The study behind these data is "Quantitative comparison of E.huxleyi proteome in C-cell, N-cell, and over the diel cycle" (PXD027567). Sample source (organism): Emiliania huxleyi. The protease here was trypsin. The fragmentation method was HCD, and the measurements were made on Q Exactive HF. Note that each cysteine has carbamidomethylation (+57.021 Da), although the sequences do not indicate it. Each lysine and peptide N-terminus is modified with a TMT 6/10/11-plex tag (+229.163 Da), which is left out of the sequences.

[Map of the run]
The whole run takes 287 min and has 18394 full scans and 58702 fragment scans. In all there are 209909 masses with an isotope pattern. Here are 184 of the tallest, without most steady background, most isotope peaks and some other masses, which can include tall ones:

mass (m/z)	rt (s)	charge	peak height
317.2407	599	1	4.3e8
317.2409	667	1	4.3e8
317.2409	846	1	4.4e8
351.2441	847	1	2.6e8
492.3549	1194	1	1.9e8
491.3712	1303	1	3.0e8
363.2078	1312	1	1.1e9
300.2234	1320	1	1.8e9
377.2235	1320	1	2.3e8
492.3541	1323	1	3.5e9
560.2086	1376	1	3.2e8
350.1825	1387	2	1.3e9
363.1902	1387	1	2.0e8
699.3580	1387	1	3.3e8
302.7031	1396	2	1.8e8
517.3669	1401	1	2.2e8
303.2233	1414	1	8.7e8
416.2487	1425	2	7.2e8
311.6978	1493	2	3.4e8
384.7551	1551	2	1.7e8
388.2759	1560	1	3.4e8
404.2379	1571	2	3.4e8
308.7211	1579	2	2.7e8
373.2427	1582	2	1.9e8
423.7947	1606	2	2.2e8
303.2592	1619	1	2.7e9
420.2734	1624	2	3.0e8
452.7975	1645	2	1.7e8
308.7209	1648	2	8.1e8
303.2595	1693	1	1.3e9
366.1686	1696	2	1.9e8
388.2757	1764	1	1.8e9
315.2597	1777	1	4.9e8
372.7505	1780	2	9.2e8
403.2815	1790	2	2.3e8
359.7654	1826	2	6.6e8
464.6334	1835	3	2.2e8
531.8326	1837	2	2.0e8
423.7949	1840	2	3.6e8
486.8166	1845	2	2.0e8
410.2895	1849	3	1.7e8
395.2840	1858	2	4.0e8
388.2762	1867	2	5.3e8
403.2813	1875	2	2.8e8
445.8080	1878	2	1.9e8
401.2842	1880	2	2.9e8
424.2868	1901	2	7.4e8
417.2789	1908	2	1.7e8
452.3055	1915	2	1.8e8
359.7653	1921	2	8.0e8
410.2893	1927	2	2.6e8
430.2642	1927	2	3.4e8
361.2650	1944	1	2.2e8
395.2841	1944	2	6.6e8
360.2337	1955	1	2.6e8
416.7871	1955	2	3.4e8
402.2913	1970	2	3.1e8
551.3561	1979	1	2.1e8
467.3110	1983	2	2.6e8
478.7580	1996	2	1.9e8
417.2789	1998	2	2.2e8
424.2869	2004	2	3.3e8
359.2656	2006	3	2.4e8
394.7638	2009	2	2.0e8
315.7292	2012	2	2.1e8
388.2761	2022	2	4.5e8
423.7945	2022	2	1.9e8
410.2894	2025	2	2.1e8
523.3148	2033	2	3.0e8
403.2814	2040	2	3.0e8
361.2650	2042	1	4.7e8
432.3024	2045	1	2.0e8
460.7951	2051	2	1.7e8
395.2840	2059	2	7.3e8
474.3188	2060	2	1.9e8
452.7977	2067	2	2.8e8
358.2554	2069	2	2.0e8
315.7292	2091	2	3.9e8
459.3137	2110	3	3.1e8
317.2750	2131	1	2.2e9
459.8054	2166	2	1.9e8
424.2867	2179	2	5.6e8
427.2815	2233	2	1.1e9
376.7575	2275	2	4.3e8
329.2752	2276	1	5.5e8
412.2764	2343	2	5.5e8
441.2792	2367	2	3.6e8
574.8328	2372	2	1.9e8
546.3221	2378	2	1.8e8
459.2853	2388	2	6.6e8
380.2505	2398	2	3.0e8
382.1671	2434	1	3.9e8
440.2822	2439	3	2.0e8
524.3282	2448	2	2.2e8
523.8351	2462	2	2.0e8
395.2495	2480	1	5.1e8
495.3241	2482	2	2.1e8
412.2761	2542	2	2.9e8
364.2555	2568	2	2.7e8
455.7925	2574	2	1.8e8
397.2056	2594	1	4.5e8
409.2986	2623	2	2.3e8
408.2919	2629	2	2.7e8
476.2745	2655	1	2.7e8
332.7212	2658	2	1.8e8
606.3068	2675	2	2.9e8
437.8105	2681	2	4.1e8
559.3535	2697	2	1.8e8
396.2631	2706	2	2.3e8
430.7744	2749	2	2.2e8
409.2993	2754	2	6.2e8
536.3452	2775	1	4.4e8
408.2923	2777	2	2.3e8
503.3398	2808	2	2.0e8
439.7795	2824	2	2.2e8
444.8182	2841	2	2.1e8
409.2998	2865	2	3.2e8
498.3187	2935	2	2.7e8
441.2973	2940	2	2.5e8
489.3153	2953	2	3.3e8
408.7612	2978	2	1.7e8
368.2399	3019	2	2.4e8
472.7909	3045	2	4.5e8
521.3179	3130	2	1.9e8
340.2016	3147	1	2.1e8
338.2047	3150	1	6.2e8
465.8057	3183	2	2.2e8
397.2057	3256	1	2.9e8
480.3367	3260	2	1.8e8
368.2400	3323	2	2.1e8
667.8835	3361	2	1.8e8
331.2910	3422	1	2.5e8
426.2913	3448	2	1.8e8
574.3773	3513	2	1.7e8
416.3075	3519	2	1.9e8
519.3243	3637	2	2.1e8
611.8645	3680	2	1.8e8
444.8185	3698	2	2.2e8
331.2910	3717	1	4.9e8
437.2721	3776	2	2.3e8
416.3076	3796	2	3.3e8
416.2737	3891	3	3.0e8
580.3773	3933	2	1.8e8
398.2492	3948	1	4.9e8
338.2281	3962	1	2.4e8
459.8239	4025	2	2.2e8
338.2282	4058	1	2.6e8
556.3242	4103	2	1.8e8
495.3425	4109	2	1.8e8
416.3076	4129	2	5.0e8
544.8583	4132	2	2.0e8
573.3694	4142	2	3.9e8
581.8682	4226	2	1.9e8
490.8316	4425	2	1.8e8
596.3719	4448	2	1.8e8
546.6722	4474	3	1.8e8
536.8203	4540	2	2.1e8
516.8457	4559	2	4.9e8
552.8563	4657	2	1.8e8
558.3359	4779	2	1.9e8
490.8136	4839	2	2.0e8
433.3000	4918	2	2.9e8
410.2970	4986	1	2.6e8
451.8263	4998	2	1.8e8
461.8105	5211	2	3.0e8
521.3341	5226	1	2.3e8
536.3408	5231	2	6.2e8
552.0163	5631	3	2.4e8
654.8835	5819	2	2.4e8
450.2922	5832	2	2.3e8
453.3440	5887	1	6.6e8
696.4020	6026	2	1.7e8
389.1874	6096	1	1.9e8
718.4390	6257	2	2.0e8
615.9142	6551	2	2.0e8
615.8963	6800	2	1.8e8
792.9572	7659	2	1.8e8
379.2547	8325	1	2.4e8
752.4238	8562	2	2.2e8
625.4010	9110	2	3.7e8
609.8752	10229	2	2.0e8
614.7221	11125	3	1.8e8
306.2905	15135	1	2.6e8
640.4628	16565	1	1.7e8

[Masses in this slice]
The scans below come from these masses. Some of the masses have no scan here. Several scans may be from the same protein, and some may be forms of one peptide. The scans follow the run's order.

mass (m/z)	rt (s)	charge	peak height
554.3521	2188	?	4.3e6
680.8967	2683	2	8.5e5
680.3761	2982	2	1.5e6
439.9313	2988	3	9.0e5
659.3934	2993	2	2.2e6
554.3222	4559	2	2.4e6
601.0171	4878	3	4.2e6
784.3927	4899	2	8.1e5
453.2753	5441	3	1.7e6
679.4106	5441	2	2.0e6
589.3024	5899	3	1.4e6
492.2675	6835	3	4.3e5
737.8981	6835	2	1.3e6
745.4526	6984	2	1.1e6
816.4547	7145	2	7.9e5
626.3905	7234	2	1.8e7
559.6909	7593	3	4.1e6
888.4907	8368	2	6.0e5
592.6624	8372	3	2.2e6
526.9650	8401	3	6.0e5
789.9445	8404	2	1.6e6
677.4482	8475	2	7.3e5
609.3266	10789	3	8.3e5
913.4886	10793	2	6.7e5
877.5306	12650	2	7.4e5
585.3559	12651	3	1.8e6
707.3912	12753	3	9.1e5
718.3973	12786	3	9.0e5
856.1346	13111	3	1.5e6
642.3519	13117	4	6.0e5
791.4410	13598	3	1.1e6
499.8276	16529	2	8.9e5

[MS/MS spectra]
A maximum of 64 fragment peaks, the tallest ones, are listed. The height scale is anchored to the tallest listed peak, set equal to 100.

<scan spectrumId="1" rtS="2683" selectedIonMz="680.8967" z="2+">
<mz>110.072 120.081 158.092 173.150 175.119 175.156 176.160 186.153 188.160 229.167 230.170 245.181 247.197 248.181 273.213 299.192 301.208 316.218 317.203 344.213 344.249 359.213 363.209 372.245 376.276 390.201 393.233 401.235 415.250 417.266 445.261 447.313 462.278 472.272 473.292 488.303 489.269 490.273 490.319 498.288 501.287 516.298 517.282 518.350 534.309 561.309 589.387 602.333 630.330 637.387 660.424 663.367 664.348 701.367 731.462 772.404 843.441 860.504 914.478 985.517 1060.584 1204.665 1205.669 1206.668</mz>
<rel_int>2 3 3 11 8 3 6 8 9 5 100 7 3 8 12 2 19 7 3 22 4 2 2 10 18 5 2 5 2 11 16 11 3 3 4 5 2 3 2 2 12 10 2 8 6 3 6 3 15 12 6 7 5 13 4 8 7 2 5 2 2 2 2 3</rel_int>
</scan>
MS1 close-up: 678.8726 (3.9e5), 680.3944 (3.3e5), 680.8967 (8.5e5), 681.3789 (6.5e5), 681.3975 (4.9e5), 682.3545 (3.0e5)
Match: AAEEAAAAAK
How sure: 0.98
Protein: Methyl-accepting transducer domain-containing protein (EMIHUDRAFT_113874, R1ER43)
Interpreted peaks: 230.170 -> intact tag; 273.213 -> a1; 301.208 -> b1; 344.249 -> a2; 372.245 -> b2; 376.276 -> y1; 447.313 -> y2; 473.292 -> a3; 501.287 -> b3; 518.350 -> y3; 589.387 -> y4; 602.333 -> a4; 630.330 -> b4; 660.424 -> y5; 701.367 -> b5; 731.462 -> y6; 772.404 -> b6; 843.441 -> b7; 860.504 -> y7; 914.478 -> b8; 985.517 -> b9; 1060.584 -> y9

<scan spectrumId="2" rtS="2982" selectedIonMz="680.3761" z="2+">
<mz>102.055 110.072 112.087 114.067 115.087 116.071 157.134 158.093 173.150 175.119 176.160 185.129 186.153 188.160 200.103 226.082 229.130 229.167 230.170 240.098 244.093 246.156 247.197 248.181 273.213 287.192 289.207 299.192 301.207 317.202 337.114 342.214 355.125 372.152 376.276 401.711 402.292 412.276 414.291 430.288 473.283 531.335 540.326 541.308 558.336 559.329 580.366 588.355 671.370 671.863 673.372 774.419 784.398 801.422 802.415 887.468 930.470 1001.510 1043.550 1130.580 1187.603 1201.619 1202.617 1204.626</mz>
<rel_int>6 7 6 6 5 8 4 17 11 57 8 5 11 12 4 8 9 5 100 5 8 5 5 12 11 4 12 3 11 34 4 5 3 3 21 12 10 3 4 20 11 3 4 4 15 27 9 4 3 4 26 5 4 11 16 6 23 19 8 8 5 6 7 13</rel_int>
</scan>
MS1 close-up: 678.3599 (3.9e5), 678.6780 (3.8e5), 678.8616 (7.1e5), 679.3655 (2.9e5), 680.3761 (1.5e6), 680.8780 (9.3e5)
Match: SIENEQALAR
How sure: 0.99
Protein: ABC1 atypical kinase-like domain-containing protein (EHUX00137_LOCUS11883, A0A7S3S1E4)
Interpreted peaks: 102.055 -> E immonium; 112.087 -> R-NH3 immonium; 157.134 -> internal-AL-CO; 158.093 -> y1-NH3; 175.119 -> y1; 185.129 -> internal-AL; 200.103 -> internal-QA; 226.082 -> internal-EN-H2O; 229.130 -> y2-NH3; 230.170 -> intact tag; 244.093 -> internal-EN; 246.156 -> y2; 289.207 -> a1; 317.202 -> b1; 342.214 -> y3-NH3; 372.152 -> internal-NEQ; 402.292 -> a2; 412.276 -> b2-H2O; 430.288 -> b2; 531.335 -> a3; 558.336 -> y5; 559.329 -> b3; 671.370 -> precursor-H2O++; 671.863 -> precursor-NH3++; 673.372 -> b4; 774.419 -> a5; 784.398 -> b5-H2O; 801.422 -> y7; 802.415 -> b5; 930.470 -> b6; 1001.510 -> b7; 1043.550 -> y9

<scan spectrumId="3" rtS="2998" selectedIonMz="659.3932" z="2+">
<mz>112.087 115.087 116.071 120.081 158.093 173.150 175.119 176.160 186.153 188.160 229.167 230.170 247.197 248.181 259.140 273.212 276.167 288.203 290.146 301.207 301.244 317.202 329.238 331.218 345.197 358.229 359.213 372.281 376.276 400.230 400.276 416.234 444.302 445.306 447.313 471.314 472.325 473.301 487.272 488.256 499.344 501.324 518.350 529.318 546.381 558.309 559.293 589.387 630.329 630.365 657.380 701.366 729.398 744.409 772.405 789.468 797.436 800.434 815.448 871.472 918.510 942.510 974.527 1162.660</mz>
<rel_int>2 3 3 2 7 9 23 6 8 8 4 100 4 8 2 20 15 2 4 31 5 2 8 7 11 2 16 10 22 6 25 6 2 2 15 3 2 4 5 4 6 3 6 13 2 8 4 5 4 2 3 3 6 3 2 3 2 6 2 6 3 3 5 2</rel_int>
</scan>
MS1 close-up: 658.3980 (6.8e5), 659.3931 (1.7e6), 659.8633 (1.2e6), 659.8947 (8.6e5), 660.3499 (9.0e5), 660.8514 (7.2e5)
Match: AVEEAAAAK
How sure: 0.90
Protein: Methyl-accepting transducer domain-containing protein (EMIHUDRAFT_113874, R1ER43)
Interpreted peaks: 230.170 -> intact tag; 273.212 -> a1; 301.207 -> b1; 372.281 -> a2; 376.276 -> y1; 400.276 -> b2; 447.313 -> y2; 501.324 -> a3; 518.350 -> y3; 529.318 -> b3; 589.387 -> y4; 729.398 -> b5; 789.468 -> y6; 800.434 -> b6; 871.472 -> b7; 918.510 -> y7; 942.510 -> b8
Apparently also in the isolation window: DAAAVSAVETR/2 at m/z 659.86, with 175.119 -> y1; 276.167 -> y2; 416.234 -> b2; 487.272 -> b3; 558.309 -> b4; 657.380 -> b5; 744.409 -> b6; 815.448 -> b7; 974.527 -> y10

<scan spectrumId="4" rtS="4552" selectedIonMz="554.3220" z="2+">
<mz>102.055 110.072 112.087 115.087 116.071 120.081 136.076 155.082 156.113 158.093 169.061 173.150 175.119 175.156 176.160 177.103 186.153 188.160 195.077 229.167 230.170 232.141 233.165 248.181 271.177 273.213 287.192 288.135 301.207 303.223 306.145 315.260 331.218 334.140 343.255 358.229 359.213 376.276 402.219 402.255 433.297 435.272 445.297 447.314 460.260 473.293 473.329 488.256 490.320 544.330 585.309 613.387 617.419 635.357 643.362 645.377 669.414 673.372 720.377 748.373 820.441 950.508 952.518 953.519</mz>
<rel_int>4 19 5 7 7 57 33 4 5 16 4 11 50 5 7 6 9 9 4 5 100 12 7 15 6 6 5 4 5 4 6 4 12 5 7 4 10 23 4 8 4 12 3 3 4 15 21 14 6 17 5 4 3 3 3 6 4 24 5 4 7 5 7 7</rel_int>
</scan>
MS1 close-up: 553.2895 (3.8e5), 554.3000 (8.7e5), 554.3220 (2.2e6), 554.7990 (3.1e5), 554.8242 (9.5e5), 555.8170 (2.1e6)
Match: TAAAEFIR
How sure: 0.99
Protein: ABC1 atypical kinase-like domain-containing protein (EHUX00137_LOCUS11883, A0A7S3S1E4)
Interpreted peaks: 102.055 -> E immonium; 112.087 -> R-NH3 immonium; 120.081 -> F immonium; 158.093 -> y1-NH3; 175.119 -> y1; 230.170 -> intact tag; 271.177 -> y2-NH3; 303.223 -> a1; 331.218 -> b1; 402.255 -> b2; 435.272 -> y3; 445.297 -> a3; 473.293 -> b3; 544.330 -> b4; 635.357 -> y5; 645.377 -> a5; 673.372 -> b5; 820.441 -> b6

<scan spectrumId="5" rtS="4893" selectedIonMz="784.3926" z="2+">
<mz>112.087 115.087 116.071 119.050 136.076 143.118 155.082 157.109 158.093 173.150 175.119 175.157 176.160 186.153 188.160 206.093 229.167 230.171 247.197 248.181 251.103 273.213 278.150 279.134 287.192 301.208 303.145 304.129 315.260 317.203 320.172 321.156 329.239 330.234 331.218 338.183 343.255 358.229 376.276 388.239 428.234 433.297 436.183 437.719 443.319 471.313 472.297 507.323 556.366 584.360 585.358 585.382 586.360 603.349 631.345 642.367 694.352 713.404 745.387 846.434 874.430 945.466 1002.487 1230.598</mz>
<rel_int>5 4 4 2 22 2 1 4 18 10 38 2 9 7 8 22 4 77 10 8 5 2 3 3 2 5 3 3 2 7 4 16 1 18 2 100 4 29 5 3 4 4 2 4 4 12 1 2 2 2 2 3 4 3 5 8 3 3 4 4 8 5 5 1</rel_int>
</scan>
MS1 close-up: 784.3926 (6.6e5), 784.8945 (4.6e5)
Match: QLCNEAGLDYR
How sure: 0.99
Protein: Electron transfer flavoprotein-ubiquinone oxidoreductase (EHUX00137_LOCUS27009, A0A7S3SU75)
Interpreted peaks: 112.087 -> R-NH3 immonium; 136.076 -> Y immonium; 157.109 -> y1-H2O; 158.093 -> y1-NH3; 175.119 -> y1; 230.171 -> intact tag; 320.172 -> y2-H2O; 321.156 -> y2-NH3; 330.234 -> a1; 338.183 -> y2; 358.229 -> b1; 436.183 -> y3-NH3; 443.319 -> a2; 471.313 -> b2; 603.349 -> a3; 631.345 -> b3; 694.352 -> y6; 745.387 -> b4; 846.434 -> a5; 874.430 -> b5; 945.466 -> b6; 1002.487 -> b7; 1230.598 -> b9

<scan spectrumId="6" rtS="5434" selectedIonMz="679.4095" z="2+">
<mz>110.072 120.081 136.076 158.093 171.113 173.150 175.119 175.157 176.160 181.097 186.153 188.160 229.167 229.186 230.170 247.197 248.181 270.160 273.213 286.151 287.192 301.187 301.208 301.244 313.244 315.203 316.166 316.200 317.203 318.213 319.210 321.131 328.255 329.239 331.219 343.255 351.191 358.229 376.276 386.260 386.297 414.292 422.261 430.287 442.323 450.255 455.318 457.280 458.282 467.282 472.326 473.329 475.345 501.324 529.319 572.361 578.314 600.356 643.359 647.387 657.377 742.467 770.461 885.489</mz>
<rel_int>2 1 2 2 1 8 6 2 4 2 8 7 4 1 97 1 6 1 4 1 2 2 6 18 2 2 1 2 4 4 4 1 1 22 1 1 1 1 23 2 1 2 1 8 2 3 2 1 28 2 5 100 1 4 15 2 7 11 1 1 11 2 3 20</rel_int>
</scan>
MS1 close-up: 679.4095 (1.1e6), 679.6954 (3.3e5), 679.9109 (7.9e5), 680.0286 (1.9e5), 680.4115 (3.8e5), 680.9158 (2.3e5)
Match: VEAAGLDPK
How sure: 0.99
Protein: ABC1 atypical kinase-like domain-containing protein (EHUX00137_LOCUS11883, A0A7S3S1E4)
Interpreted peaks: 171.113 -> internal-GL; 230.170 -> intact tag; 301.244 -> a1; 329.239 -> b1; 376.276 -> y1; 430.287 -> a2; 455.318 -> y2-H2O; 458.282 -> b2; 473.329 -> y2; 501.324 -> a3; 529.319 -> b3; 572.361 -> a4; 600.356 -> b4; 657.377 -> b5; 742.467 -> a6; 770.461 -> b6; 885.489 -> b7

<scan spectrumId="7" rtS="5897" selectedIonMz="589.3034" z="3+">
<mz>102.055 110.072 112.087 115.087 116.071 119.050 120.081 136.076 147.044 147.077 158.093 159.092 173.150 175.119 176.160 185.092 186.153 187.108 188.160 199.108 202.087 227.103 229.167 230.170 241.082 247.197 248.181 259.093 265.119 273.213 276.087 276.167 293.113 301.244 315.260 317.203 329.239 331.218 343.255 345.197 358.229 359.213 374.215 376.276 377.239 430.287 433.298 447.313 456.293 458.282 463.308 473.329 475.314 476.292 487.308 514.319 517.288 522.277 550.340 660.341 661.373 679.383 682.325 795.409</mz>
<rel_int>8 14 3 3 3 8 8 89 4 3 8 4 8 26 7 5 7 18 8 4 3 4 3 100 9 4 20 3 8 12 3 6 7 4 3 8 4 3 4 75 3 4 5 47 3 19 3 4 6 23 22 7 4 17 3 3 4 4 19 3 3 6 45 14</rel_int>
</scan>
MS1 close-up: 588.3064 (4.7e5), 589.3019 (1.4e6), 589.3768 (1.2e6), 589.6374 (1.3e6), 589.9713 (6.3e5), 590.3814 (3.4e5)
Match: SYSDIYEESSK
How sure: 0.99
Protein: ABC1 atypical kinase-like domain-containing protein (EHUX00137_LOCUS11883, A0A7S3S1E4)
Interpreted peaks: 102.055 -> E immonium; 136.076 -> Y immonium; 230.170 -> intact tag; 317.203 -> b1; 376.276 -> y1; 463.308 -> y2; 550.340 -> y3; 661.373 -> y4-H2O; 679.383 -> y4; 682.325 -> b4; 795.409 -> b5

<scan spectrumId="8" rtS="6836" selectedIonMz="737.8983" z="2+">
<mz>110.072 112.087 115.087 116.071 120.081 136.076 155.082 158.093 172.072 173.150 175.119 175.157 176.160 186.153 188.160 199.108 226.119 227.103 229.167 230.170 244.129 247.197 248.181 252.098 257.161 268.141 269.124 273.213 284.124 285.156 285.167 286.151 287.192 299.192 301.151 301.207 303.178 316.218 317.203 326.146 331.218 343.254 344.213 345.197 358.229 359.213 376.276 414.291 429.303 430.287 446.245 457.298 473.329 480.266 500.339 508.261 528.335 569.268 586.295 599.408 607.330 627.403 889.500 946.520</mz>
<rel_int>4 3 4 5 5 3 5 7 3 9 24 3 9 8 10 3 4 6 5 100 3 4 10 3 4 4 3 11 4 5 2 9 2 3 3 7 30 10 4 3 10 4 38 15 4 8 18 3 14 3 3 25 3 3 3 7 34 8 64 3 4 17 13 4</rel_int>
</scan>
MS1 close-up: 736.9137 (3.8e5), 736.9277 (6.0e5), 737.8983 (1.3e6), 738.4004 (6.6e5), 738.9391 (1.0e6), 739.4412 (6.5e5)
Match: NLAVFDGPEQR
How sure: 0.99
Protein: Electron transfer flavoprotein-ubiquinone oxidoreductase (EHUX00137_LOCUS27009, A0A7S3SU75)
Interpreted peaks: 112.087 -> R-NH3 immonium; 120.081 -> F immonium; 155.082 -> internal-GP; 158.093 -> y1-NH3; 175.119 -> y1; 199.108 -> internal-PE-CO; 227.103 -> internal-PE; 230.170 -> intact tag; 284.124 -> internal-GPE; 285.167 -> y2-H2O; 286.151 -> y2-NH3; 303.178 -> y2; 316.218 -> a1; 344.213 -> b1; 429.303 -> a2; 457.298 -> b2; 500.339 -> a3; 528.335 -> b3; 569.268 -> y5-NH3; 586.295 -> y5; 599.408 -> a4; 627.403 -> b4; 889.500 -> b6; 946.520 -> b7

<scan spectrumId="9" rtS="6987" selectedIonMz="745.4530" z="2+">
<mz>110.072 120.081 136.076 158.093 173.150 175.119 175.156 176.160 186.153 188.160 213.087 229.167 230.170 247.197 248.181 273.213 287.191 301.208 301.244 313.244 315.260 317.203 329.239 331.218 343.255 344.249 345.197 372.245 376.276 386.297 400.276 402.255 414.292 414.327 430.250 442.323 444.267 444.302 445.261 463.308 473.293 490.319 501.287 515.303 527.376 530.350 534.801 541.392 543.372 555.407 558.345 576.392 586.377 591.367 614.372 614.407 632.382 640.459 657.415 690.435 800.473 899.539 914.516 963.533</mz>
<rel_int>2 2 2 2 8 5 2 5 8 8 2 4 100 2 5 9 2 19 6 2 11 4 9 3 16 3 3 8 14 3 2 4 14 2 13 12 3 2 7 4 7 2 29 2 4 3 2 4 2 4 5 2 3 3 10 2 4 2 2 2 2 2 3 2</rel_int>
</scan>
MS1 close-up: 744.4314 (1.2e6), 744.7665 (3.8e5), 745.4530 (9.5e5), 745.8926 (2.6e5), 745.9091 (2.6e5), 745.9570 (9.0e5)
Match: LALSGEVTNK
How sure: 0.99
Protein: ABC1 atypical kinase-like domain-containing protein (EHUX00137_LOCUS11883, A0A7S3S1E4)
Interpreted peaks: 230.170 -> intact tag; 315.260 -> a1; 343.255 -> b1; 376.276 -> y1; 386.297 -> a2; 414.292 -> b2; 473.293 -> y2-NH3; 490.319 -> y2; 527.376 -> b3; 591.367 -> y3; 614.407 -> b4; 690.435 -> y4; 800.473 -> b6; 899.539 -> b7; 963.533 -> y7

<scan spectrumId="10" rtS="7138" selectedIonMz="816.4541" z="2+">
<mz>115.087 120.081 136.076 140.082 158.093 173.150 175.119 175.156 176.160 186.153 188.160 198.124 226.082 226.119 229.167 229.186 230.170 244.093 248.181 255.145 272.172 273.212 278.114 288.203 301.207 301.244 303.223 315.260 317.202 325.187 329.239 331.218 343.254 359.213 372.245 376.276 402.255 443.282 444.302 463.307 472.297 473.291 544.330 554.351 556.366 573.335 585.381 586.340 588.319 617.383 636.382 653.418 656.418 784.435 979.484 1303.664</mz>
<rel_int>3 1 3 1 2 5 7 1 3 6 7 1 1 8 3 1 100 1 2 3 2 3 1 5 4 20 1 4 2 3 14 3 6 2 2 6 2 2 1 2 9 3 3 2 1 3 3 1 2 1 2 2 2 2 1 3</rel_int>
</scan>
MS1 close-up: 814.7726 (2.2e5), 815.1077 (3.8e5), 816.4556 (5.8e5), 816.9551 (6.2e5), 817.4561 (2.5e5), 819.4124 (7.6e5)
Match: VPQVYNEVTTPR
How sure: 0.85
Protein: ABC1 atypical kinase-like domain-containing protein (EHUX00137_LOCUS11883, A0A7S3S1E4)
Interpreted peaks: 136.076 -> Y immonium; 158.093 -> y1-NH3; 175.119 -> y1; 230.170 -> intact tag; 255.145 -> y2-NH3; 272.172 -> y2; 301.244 -> a1; 325.187 -> internal-PQV; 329.239 -> b1; 554.351 -> b3; 573.335 -> y5; 653.418 -> b4; 979.484 -> y8; 1303.664 -> y11

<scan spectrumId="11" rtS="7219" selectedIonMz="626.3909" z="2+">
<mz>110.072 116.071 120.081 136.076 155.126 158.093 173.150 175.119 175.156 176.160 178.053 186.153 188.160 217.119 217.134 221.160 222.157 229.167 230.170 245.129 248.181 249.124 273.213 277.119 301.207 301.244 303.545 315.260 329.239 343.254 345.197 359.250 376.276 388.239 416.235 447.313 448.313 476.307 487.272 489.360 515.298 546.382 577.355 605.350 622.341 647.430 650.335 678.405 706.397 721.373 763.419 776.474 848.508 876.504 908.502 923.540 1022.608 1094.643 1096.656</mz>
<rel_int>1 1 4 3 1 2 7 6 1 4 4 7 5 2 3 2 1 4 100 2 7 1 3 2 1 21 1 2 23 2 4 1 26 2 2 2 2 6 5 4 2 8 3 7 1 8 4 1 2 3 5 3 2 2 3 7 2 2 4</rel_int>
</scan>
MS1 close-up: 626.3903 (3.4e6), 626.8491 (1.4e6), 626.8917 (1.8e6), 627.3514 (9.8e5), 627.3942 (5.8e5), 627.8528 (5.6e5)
Match: VFTEGIK
How sure: 0.35
Runners-up: FVTEGIK, probability 0.20
The peaks leave doubt about the order of one residue pair.
Interpreted peaks (top candidate): 120.081 -> F immonium; 230.170 -> intact tag; 301.244 -> a1; 329.239 -> b1; 359.250 -> y1-NH3; 376.276 -> y1; 448.313 -> a2; 476.307 -> b2; 489.360 -> y2; 546.382 -> y3; 577.355 -> b3; 678.405 -> a4; 706.397 -> b4; 763.419 -> b5; 776.474 -> y5; 848.508 -> a6; 876.504 -> b6; 923.540 -> y6

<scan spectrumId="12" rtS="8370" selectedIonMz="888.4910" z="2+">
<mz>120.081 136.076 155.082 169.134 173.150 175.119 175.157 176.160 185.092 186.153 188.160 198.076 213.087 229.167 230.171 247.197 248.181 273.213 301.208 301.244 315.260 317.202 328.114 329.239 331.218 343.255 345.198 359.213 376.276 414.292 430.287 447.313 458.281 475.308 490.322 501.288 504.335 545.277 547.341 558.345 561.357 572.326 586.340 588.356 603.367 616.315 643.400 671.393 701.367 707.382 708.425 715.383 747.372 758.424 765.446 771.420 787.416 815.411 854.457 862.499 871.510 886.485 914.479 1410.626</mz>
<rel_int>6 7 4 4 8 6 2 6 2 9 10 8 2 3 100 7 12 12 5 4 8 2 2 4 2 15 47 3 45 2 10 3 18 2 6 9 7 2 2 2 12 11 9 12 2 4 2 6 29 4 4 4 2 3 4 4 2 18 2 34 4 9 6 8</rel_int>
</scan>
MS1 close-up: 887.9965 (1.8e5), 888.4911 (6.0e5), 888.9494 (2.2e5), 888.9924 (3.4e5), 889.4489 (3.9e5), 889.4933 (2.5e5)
Match: DLQDNVPGFGGAK
How sure: 0.99
Protein: ABC1 atypical kinase-like domain-containing protein (EHUX00137_LOCUS11883, A0A7S3S1E4)
Interpreted peaks: 120.081 -> F immonium; 155.082 -> internal-PG; 230.171 -> intact tag; 317.202 -> a1; 345.198 -> b1; 376.276 -> y1; 430.287 -> a2; 447.313 -> y2; 458.281 -> b2; 504.335 -> y3; 558.345 -> a3; 561.357 -> y4; 586.340 -> b3; 701.367 -> b4; 707.382 -> y12-H2O++; 708.425 -> y5; 765.446 -> y6; 787.416 -> a5; 815.411 -> b5; 862.499 -> y7; 886.485 -> a6; 914.479 -> b6

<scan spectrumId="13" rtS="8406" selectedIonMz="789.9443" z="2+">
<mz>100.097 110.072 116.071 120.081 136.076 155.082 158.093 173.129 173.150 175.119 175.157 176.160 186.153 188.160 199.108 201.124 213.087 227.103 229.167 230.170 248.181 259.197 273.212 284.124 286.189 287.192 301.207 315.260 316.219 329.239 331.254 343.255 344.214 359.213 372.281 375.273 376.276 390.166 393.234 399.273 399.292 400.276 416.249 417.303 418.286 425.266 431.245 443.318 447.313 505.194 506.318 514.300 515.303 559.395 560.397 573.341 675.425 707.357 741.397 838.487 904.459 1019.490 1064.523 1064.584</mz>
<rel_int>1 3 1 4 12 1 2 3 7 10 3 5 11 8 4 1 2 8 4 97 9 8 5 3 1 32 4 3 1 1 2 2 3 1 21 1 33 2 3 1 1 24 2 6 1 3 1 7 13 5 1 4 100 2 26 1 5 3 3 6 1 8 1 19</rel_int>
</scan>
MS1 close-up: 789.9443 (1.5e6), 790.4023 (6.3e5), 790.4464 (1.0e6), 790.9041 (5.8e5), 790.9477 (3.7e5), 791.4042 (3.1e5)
Match: GLDPEYDLAK
How sure: 0.99
Protein: ABC1 atypical kinase-like domain-containing protein (EHUX00137_LOCUS11883, A0A7S3S1E4)
Interpreted peaks: 136.076 -> Y immonium; 199.108 -> internal-PE-CO; 213.087 -> internal-DP; 227.103 -> internal-PE; 230.170 -> intact tag; 259.197 -> a1; 287.192 -> b1; 372.281 -> a2; 376.276 -> y1; 390.166 -> internal-PEY; 400.276 -> b2; 447.313 -> y2; 505.194 -> internal-DPEY; 515.303 -> b3; 560.397 -> y3; 675.425 -> y4; 741.397 -> b5; 838.487 -> y5; 904.459 -> b6; 1019.490 -> b7; 1064.584 -> y7

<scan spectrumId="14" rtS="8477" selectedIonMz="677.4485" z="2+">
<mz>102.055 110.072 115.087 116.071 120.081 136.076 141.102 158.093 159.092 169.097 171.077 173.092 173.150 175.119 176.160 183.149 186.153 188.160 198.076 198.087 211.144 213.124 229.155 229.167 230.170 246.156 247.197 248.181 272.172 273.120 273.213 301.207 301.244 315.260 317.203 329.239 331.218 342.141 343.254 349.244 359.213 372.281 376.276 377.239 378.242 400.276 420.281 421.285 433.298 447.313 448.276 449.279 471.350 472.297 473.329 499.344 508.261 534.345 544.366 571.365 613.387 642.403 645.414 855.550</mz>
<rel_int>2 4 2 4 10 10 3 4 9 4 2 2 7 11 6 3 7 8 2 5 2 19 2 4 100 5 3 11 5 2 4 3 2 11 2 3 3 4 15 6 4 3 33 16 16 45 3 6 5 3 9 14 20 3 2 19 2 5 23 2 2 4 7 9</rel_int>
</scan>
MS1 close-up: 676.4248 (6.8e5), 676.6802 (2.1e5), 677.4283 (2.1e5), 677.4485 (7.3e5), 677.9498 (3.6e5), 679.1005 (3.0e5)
Match: LGVPLTPAK
How sure: 0.99
Protein: ribose-phosphate diphosphokinase (EMIHUDRAFT_462667, R1F308)
Interpreted peaks: 230.170 -> intact tag; 315.260 -> a1; 343.254 -> b1; 372.281 -> a2; 376.276 -> y1; 400.276 -> b2; 447.313 -> y2; 471.350 -> a3; 499.344 -> b3; 544.366 -> y3; 645.414 -> y4; 855.550 -> y6

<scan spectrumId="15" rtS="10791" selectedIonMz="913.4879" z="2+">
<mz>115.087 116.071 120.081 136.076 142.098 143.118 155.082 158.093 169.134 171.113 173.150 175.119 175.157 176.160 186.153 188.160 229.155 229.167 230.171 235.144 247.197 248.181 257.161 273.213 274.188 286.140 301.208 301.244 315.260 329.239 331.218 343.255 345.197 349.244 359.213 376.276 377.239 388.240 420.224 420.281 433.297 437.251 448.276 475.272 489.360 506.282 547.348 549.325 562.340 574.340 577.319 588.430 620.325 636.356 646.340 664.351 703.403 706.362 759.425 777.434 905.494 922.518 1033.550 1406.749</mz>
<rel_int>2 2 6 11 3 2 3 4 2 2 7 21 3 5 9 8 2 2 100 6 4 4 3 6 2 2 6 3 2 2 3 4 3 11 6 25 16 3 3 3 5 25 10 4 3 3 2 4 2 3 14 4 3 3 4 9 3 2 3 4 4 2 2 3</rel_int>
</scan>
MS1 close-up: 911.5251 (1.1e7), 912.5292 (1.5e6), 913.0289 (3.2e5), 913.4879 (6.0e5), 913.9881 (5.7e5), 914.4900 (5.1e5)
Match: FAESLQQAGLDYVR
How sure: 0.99
Protein: ABC1 atypical kinase-like domain-containing protein (EHUX00137_LOCUS11883, A0A7S3S1E4)
Interpreted peaks: 120.081 -> F immonium; 136.076 -> Y immonium; 158.093 -> y1-NH3; 175.119 -> y1; 230.171 -> intact tag; 257.161 -> y2-NH3; 274.188 -> y2; 286.140 -> internal-GLD; 349.244 -> a1; 377.239 -> b1; 420.224 -> y3-NH3; 420.281 -> a2; 437.251 -> y3; 448.276 -> b2; 549.325 -> a3; 577.319 -> b3; 636.356 -> a4; 646.340 -> b4-H2O; 664.351 -> b4; 759.425 -> b5-H2O; 777.434 -> b5; 905.494 -> b6; 1033.550 -> b7

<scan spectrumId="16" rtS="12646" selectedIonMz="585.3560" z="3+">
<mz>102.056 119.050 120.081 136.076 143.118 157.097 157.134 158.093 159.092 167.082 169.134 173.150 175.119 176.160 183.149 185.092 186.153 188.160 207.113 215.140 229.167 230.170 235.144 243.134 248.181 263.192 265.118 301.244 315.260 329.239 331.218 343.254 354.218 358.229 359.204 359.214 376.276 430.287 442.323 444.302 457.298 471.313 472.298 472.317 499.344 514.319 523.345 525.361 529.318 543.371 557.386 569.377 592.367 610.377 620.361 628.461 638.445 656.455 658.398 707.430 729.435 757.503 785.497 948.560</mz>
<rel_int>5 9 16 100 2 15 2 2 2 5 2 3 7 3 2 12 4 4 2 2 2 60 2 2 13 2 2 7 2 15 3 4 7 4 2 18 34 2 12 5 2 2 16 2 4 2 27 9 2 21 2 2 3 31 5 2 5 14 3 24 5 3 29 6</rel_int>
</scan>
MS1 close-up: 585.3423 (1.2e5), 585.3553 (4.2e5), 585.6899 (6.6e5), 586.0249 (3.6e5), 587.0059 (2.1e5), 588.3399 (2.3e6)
Match: VLTLEYVPSFK
How sure: 0.99
Protein: ABC1 atypical kinase-like domain-containing protein (EHUX00137_LOCUS11883, A0A7S3S1E4)
Interpreted peaks: 102.056 -> E immonium; 120.081 -> F immonium; 136.076 -> Y immonium; 157.097 -> internal-PS-CO; 167.082 -> internal-PS-H2O; 185.092 -> internal-PS; 215.140 -> internal-LT; 230.170 -> intact tag; 243.134 -> internal-LE; 301.244 -> a1; 329.239 -> b1; 354.218 -> y4++; 376.276 -> y1; 442.323 -> b2; 523.345 -> y2; 525.361 -> b3-H2O; 543.371 -> b3; 592.367 -> y3-H2O; 610.377 -> y3; 628.461 -> a4; 638.445 -> b4-H2O; 656.455 -> b4; 707.430 -> y4; 757.503 -> a5; 785.497 -> b5; 948.560 -> b6

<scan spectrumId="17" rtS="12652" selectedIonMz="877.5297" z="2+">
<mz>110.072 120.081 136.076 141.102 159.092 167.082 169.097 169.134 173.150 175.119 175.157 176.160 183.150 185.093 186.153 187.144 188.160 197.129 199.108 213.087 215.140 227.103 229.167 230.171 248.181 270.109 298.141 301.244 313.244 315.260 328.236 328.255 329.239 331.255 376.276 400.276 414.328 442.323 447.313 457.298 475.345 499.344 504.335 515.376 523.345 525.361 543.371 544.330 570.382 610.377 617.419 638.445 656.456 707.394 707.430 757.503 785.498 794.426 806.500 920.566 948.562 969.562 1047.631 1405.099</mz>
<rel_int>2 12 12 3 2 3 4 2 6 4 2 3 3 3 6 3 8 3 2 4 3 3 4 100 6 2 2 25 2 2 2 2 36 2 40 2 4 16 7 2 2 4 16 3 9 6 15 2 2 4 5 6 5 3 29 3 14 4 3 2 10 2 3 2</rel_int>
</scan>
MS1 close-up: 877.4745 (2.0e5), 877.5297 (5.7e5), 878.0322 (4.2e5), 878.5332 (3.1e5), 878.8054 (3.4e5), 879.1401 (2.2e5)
The same neutral mass as scan 16, in a different charge state and at about the same time. The peaks in common include that scan's b3, b4, b5, b6, y1, y2, y3 and y4.
Match: VLTLEYVPSFK
How sure: 0.99
Protein: ABC1 atypical kinase-like domain-containing protein (EHUX00137_LOCUS11883, A0A7S3S1E4)
Interpreted peaks: 120.081 -> F immonium; 136.076 -> Y immonium; 167.082 -> internal-PS-H2O; 169.134 -> internal-VP-CO; 185.093 -> internal-PS; 187.144 -> internal-LT-CO; 197.129 -> internal-VP; 215.140 -> internal-LT; 230.171 -> intact tag; 301.244 -> a1; 329.239 -> b1; 376.276 -> y1; 414.328 -> a2; 442.323 -> b2; 515.376 -> a3; 523.345 -> y2; 525.361 -> b3-H2O; 543.371 -> b3; 610.377 -> y3; 638.445 -> b4-H2O; 656.456 -> b4; 707.430 -> y4; 757.503 -> a5; 785.498 -> b5; 806.500 -> y5; 920.566 -> a6; 948.562 -> b6; 969.562 -> y6; 1047.631 -> b7

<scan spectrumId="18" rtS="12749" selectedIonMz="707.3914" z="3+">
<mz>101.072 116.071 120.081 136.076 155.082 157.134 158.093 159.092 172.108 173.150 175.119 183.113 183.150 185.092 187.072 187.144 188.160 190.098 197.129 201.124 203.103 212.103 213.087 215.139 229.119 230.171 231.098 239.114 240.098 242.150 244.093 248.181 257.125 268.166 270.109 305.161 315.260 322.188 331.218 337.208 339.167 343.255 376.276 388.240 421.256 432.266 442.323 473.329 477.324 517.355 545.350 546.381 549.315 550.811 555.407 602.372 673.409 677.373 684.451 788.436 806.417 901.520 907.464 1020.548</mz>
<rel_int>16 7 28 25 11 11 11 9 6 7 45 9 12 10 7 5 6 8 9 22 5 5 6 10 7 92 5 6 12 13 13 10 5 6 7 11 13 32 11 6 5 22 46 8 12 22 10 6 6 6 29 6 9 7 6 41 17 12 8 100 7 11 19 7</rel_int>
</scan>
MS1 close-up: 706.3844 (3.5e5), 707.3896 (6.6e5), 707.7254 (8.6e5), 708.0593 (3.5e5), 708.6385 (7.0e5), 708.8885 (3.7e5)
Match: TTLGADLQALTEQQVFR
How sure: 0.99
Protein: ABC1 atypical kinase-like domain-containing protein (EHUX00137_LOCUS11883, A0A7S3S1E4)
Interpreted peaks: 101.072 -> Q immonium; 120.081 -> F immonium; 158.093 -> y1-NH3; 175.119 -> y1; 187.072 -> internal-AD; 187.144 -> internal-TL-CO; 197.129 -> internal-TL-H2O; 201.124 -> internal-DL-CO; 203.103 -> internal-TE-CO; 213.087 -> internal-TE-H2O; 215.139 -> internal-TL; 229.119 -> internal-DL; 230.171 -> intact tag; 231.098 -> internal-TE; 242.150 -> internal-LQ; 244.093 -> internal-GAD; 257.125 -> internal-QQ; 305.161 -> y2-NH3; 322.188 -> y2; 331.218 -> b1; 421.256 -> y3; 432.266 -> b2; 517.355 -> a3; 545.350 -> b3; 549.315 -> y4; 602.372 -> b4; 673.409 -> b5; 677.373 -> y5; 788.436 -> b6; 806.417 -> y6; 901.520 -> b7; 907.464 -> y7; 1020.548 -> y8

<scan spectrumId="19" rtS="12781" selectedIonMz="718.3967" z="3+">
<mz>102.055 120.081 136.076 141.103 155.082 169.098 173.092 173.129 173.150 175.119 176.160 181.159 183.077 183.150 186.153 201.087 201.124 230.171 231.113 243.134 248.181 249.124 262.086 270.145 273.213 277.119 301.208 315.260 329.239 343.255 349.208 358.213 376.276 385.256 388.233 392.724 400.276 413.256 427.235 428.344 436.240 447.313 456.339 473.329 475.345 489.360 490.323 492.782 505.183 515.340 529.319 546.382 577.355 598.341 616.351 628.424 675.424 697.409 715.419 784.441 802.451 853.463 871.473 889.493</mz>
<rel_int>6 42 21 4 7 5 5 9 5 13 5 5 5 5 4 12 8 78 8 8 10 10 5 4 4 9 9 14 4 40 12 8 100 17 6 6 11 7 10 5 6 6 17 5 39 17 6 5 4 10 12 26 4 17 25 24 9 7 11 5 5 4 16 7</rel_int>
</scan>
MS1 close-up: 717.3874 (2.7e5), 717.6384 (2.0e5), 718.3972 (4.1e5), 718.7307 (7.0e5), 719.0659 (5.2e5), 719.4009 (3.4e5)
Match: AVESVSSLEAEFEAVK
How sure: 0.99
Protein: ABC1 atypical kinase-like domain-containing protein (EHUX00137_LOCUS11883, A0A7S3S1E4)
Interpreted peaks: 102.055 -> E immonium; 120.081 -> F immonium; 173.092 -> internal-EA-CO; 173.129 -> internal-SL-CO; 183.077 -> internal-EA-H2O; 201.087 -> internal-EA; 201.124 -> internal-SL; 230.171 -> intact tag; 243.134 -> internal-LE; 249.124 -> internal-EF-CO; 273.213 -> a1; 277.119 -> internal-EF; 301.208 -> b1; 376.276 -> y1; 400.276 -> b2; 475.345 -> y2; 529.319 -> b3; 546.382 -> y3; 598.341 -> b4-H2O; 616.351 -> b4; 675.424 -> y4; 697.409 -> b5-H2O; 715.419 -> b5; 784.441 -> b6-H2O; 802.451 -> b6; 871.473 -> b7-H2O

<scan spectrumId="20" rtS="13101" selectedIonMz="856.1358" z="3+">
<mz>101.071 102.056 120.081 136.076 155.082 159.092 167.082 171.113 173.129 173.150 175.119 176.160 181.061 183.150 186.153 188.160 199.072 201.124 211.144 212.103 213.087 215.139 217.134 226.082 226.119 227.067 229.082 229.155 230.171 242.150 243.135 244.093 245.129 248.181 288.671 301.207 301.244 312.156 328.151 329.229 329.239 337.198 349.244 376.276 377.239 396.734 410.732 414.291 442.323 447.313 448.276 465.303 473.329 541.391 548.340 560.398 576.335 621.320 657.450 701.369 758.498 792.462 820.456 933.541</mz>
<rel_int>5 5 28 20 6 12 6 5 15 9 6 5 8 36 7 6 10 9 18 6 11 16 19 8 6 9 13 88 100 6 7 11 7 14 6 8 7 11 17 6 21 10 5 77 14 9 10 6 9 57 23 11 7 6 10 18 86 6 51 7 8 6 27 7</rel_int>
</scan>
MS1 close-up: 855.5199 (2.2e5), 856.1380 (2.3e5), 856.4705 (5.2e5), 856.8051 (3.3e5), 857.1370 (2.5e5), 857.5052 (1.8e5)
Match: FAQPFIESLQDSSETPLAK
How sure: 0.99
Protein: ABC1 atypical kinase-like domain-containing protein (EHUX00137_LOCUS11883, A0A7S3S1E4)
Interpreted peaks: 101.071 -> Q immonium; 102.056 -> E immonium; 120.081 -> F immonium; 230.171 -> intact tag; 328.151 -> internal-ETP; 329.229 -> y4++; 349.244 -> a1; 376.276 -> y1; 377.239 -> b1; 447.313 -> y2; 448.276 -> b2; 548.340 -> a3; 560.398 -> y3; 576.335 -> b3; 657.450 -> y4; 758.498 -> y5; 792.462 -> a5; 820.456 -> b5; 933.541 -> b6

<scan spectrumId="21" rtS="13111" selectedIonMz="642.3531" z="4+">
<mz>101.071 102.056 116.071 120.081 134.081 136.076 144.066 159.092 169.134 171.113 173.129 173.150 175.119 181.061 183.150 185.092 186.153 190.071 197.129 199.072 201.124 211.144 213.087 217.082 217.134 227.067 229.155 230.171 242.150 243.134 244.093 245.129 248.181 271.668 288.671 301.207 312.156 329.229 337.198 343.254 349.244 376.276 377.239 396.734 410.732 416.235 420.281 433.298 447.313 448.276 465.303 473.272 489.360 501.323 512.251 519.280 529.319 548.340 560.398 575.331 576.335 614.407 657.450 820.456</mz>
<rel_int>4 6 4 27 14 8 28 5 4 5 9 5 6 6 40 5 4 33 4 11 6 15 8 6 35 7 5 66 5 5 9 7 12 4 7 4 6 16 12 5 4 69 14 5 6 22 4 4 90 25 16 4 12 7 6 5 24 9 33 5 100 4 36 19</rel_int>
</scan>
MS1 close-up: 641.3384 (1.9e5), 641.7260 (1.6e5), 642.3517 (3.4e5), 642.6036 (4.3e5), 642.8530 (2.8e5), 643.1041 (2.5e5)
The same neutral mass as scan 20, at another charge and at about the same time. Shared peaks include scan 20's b2, b3, b5, y1, y2, y3, y4 and y4++.
Match: FAQPFIESLQDSSETPLAK
How sure: 0.90
Protein: ABC1 atypical kinase-like domain-containing protein (EHUX00137_LOCUS11883, A0A7S3S1E4)
Interpreted peaks: 101.071 -> Q immonium; 102.056 -> E immonium; 120.081 -> F immonium; 173.129 -> internal-SL-CO; 183.150 -> internal-PL-CO; 199.072 -> internal-ES-H2O; 201.124 -> internal-SL; 211.144 -> internal-PL; 217.082 -> internal-ES; 217.134 -> internal-PF-CO; 230.171 -> intact tag; 242.150 -> internal-LQ; 243.134 -> internal-IE; 244.093 -> internal-QD; 245.129 -> internal-PF; 329.229 -> y4++; 349.244 -> a1; 376.276 -> y1; 377.239 -> b1; 420.281 -> a2; 447.313 -> y2; 448.276 -> b2; 548.340 -> a3; 560.398 -> y3; 576.335 -> b3; 657.450 -> y4; 820.456 -> b5

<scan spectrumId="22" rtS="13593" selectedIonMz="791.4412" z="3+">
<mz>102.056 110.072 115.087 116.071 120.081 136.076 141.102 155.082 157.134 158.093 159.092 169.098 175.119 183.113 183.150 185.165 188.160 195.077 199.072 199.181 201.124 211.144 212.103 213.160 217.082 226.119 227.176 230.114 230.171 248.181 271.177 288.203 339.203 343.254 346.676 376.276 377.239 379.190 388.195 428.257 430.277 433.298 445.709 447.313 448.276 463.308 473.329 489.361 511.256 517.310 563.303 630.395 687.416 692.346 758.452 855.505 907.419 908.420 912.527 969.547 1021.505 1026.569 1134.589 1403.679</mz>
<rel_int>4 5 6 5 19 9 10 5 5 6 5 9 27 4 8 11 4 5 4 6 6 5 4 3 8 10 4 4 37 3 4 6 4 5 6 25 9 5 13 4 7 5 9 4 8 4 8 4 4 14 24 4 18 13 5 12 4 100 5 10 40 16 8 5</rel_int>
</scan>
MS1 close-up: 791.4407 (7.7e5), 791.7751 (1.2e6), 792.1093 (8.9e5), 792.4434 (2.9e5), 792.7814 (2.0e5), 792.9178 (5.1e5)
Match: FADETDLLIVGGGPAGLSAAIR
How sure: 0.99
Protein: Electron transfer flavoprotein-ubiquinone oxidoreductase (EHUX00137_LOCUS27009, A0A7S3SU75)
Interpreted peaks: 102.056 -> E immonium; 120.081 -> F immonium; 141.102 -> internal-PA-CO; 155.082 -> internal-GP; 158.093 -> y1-NH3; 169.098 -> internal-PA; 175.119 -> y1; 183.113 -> internal-LS-H2O; 185.165 -> internal-IV-CO; 199.072 -> internal-TD-H2O; 199.181 -> internal-LL-CO; 201.124 -> internal-LS; 212.103 -> internal-GGP; 213.160 -> internal-IV; 217.082 -> internal-TD; 226.119 -> internal-GPA; 227.176 -> internal-LL; 230.114 -> internal-SAA; 230.171 -> intact tag; 271.177 -> y2-NH3; 288.203 -> y2; 339.203 -> internal-PAGL; 377.239 -> b1; 428.257 -> y9++; 430.277 -> y4; 448.276 -> b2; 517.310 -> y5; 563.303 -> b3; 630.395 -> y6; 687.416 -> y7; 692.346 -> b4; 758.452 -> y8; 855.505 -> y9; 908.420 -> b6; 912.527 -> y10; 969.547 -> y11; 1021.505 -> b7; 1026.569 -> y12; 1134.589 -> b8

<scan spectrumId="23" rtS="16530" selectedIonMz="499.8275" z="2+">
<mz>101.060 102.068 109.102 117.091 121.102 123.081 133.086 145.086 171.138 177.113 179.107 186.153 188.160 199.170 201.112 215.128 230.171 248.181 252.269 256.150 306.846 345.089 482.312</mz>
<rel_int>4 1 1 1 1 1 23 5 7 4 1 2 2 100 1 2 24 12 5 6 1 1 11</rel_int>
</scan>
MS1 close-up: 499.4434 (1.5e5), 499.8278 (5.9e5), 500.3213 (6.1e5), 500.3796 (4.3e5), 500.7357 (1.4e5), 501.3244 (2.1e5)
Match: not identified

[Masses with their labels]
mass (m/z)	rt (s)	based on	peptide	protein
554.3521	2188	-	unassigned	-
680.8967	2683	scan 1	AAEEAAAAAK	Methyl-accepting transducer domain-containing protein (R1ER43)
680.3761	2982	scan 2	SIENEQALAR	ABC1 atypical kinase-like domain-containing protein (A0A7S3S1E4)
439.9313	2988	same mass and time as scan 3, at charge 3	AVEEAAAAK	Methyl-accepting transducer domain-containing protein (R1ER43)
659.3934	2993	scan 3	AVEEAAAAK	Methyl-accepting transducer domain-containing protein (R1ER43)
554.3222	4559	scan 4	TAAAEFIR	ABC1 atypical kinase-like domain-containing protein (A0A7S3S1E4)
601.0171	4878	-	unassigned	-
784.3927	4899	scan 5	QLCNEAGLDYR	Electron transfer flavoprotein-ubiquinone oxidoreductase (A0A7S3SU75)
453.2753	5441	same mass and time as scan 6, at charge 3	VEAAGLDPK	ABC1 atypical kinase-like domain-containing protein (A0A7S3S1E4)
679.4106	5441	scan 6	VEAAGLDPK	ABC1 atypical kinase-like domain-containing protein (A0A7S3S1E4)
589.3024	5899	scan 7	SYSDIYEESSK	ABC1 atypical kinase-like domain-containing protein (A0A7S3S1E4)
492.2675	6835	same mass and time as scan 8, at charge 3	NLAVFDGPEQR	Electron transfer flavoprotein-ubiquinone oxidoreductase (A0A7S3SU75)
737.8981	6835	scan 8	NLAVFDGPEQR	Electron transfer flavoprotein-ubiquinone oxidoreductase (A0A7S3SU75)
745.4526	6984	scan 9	LALSGEVTNK	ABC1 atypical kinase-like domain-containing protein (A0A7S3S1E4)
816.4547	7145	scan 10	VPQVYNEVTTPR	ABC1 atypical kinase-like domain-containing protein (A0A7S3S1E4)
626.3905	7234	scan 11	VFTEGIK (only a guess)	-
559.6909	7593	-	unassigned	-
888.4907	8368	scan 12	DLQDNVPGFGGAK	ABC1 atypical kinase-like domain-containing protein (A0A7S3S1E4)
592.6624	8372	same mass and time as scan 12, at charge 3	DLQDNVPGFGGAK	ABC1 atypical kinase-like domain-containing protein (A0A7S3S1E4)
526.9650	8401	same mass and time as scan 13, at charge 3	GLDPEYDLAK	ABC1 atypical kinase-like domain-containing protein (A0A7S3S1E4)
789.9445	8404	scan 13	GLDPEYDLAK	ABC1 atypical kinase-like domain-containing protein (A0A7S3S1E4)
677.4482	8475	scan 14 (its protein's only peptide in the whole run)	LGVPLTPAK	ribose-phosphate diphosphokinase (R1F308) (rests on one peptide)
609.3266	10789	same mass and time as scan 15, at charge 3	FAESLQQAGLDYVR	ABC1 atypical kinase-like domain-containing protein (A0A7S3S1E4)
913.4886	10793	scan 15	FAESLQQAGLDYVR	ABC1 atypical kinase-like domain-containing protein (A0A7S3S1E4)
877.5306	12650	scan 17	VLTLEYVPSFK	ABC1 atypical kinase-like domain-containing protein (A0A7S3S1E4)
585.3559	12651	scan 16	VLTLEYVPSFK	ABC1 atypical kinase-like domain-containing protein (A0A7S3S1E4)
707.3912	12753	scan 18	TTLGADLQALTEQQVFR	ABC1 atypical kinase-like domain-containing protein (A0A7S3S1E4)
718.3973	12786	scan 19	AVESVSSLEAEFEAVK	ABC1 atypical kinase-like domain-containing protein (A0A7S3S1E4)
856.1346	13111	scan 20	FAQPFIESLQDSSETPLAK	ABC1 atypical kinase-like domain-containing protein (A0A7S3S1E4)
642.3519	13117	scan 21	FAQPFIESLQDSSETPLAK	ABC1 atypical kinase-like domain-containing protein (A0A7S3S1E4)
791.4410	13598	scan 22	FADETDLLIVGGGPAGLSAAIR	Electron transfer flavoprotein-ubiquinone oxidoreductase (A0A7S3SU75)
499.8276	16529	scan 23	unassigned	-

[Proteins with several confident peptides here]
- Scans 1 and 3: 2 peptides of Methyl-accepting transducer domain-containing protein (EMIHUDRAFT_113874, R1ER43). These scans cover residues 81-89 and 99-108 of its 386 residues.
- Scans 2, 4, 6, 7, 9, 10, 12, 13, 15, 16, 17, 18, 19, 20 and 21: 13 peptides of ABC1 atypical kinase-like domain-containing protein (EHUX00137_LOCUS11883, A0A7S3S1E4). These scans cover residues 57-72, 224-231, 265-277, 360-370, 388-424, 431-439, 565-581, 602-630 and 677-696 of its 753 residues.
- Scans 5, 8 and 22: 3 peptides of Electron transfer flavoprotein-ubiquinone oxidoreductase (EHUX00137_LOCUS27009, A0A7S3SU75). These scans cover residues 67-88, 91-101 and 575-585 of its 641 residues.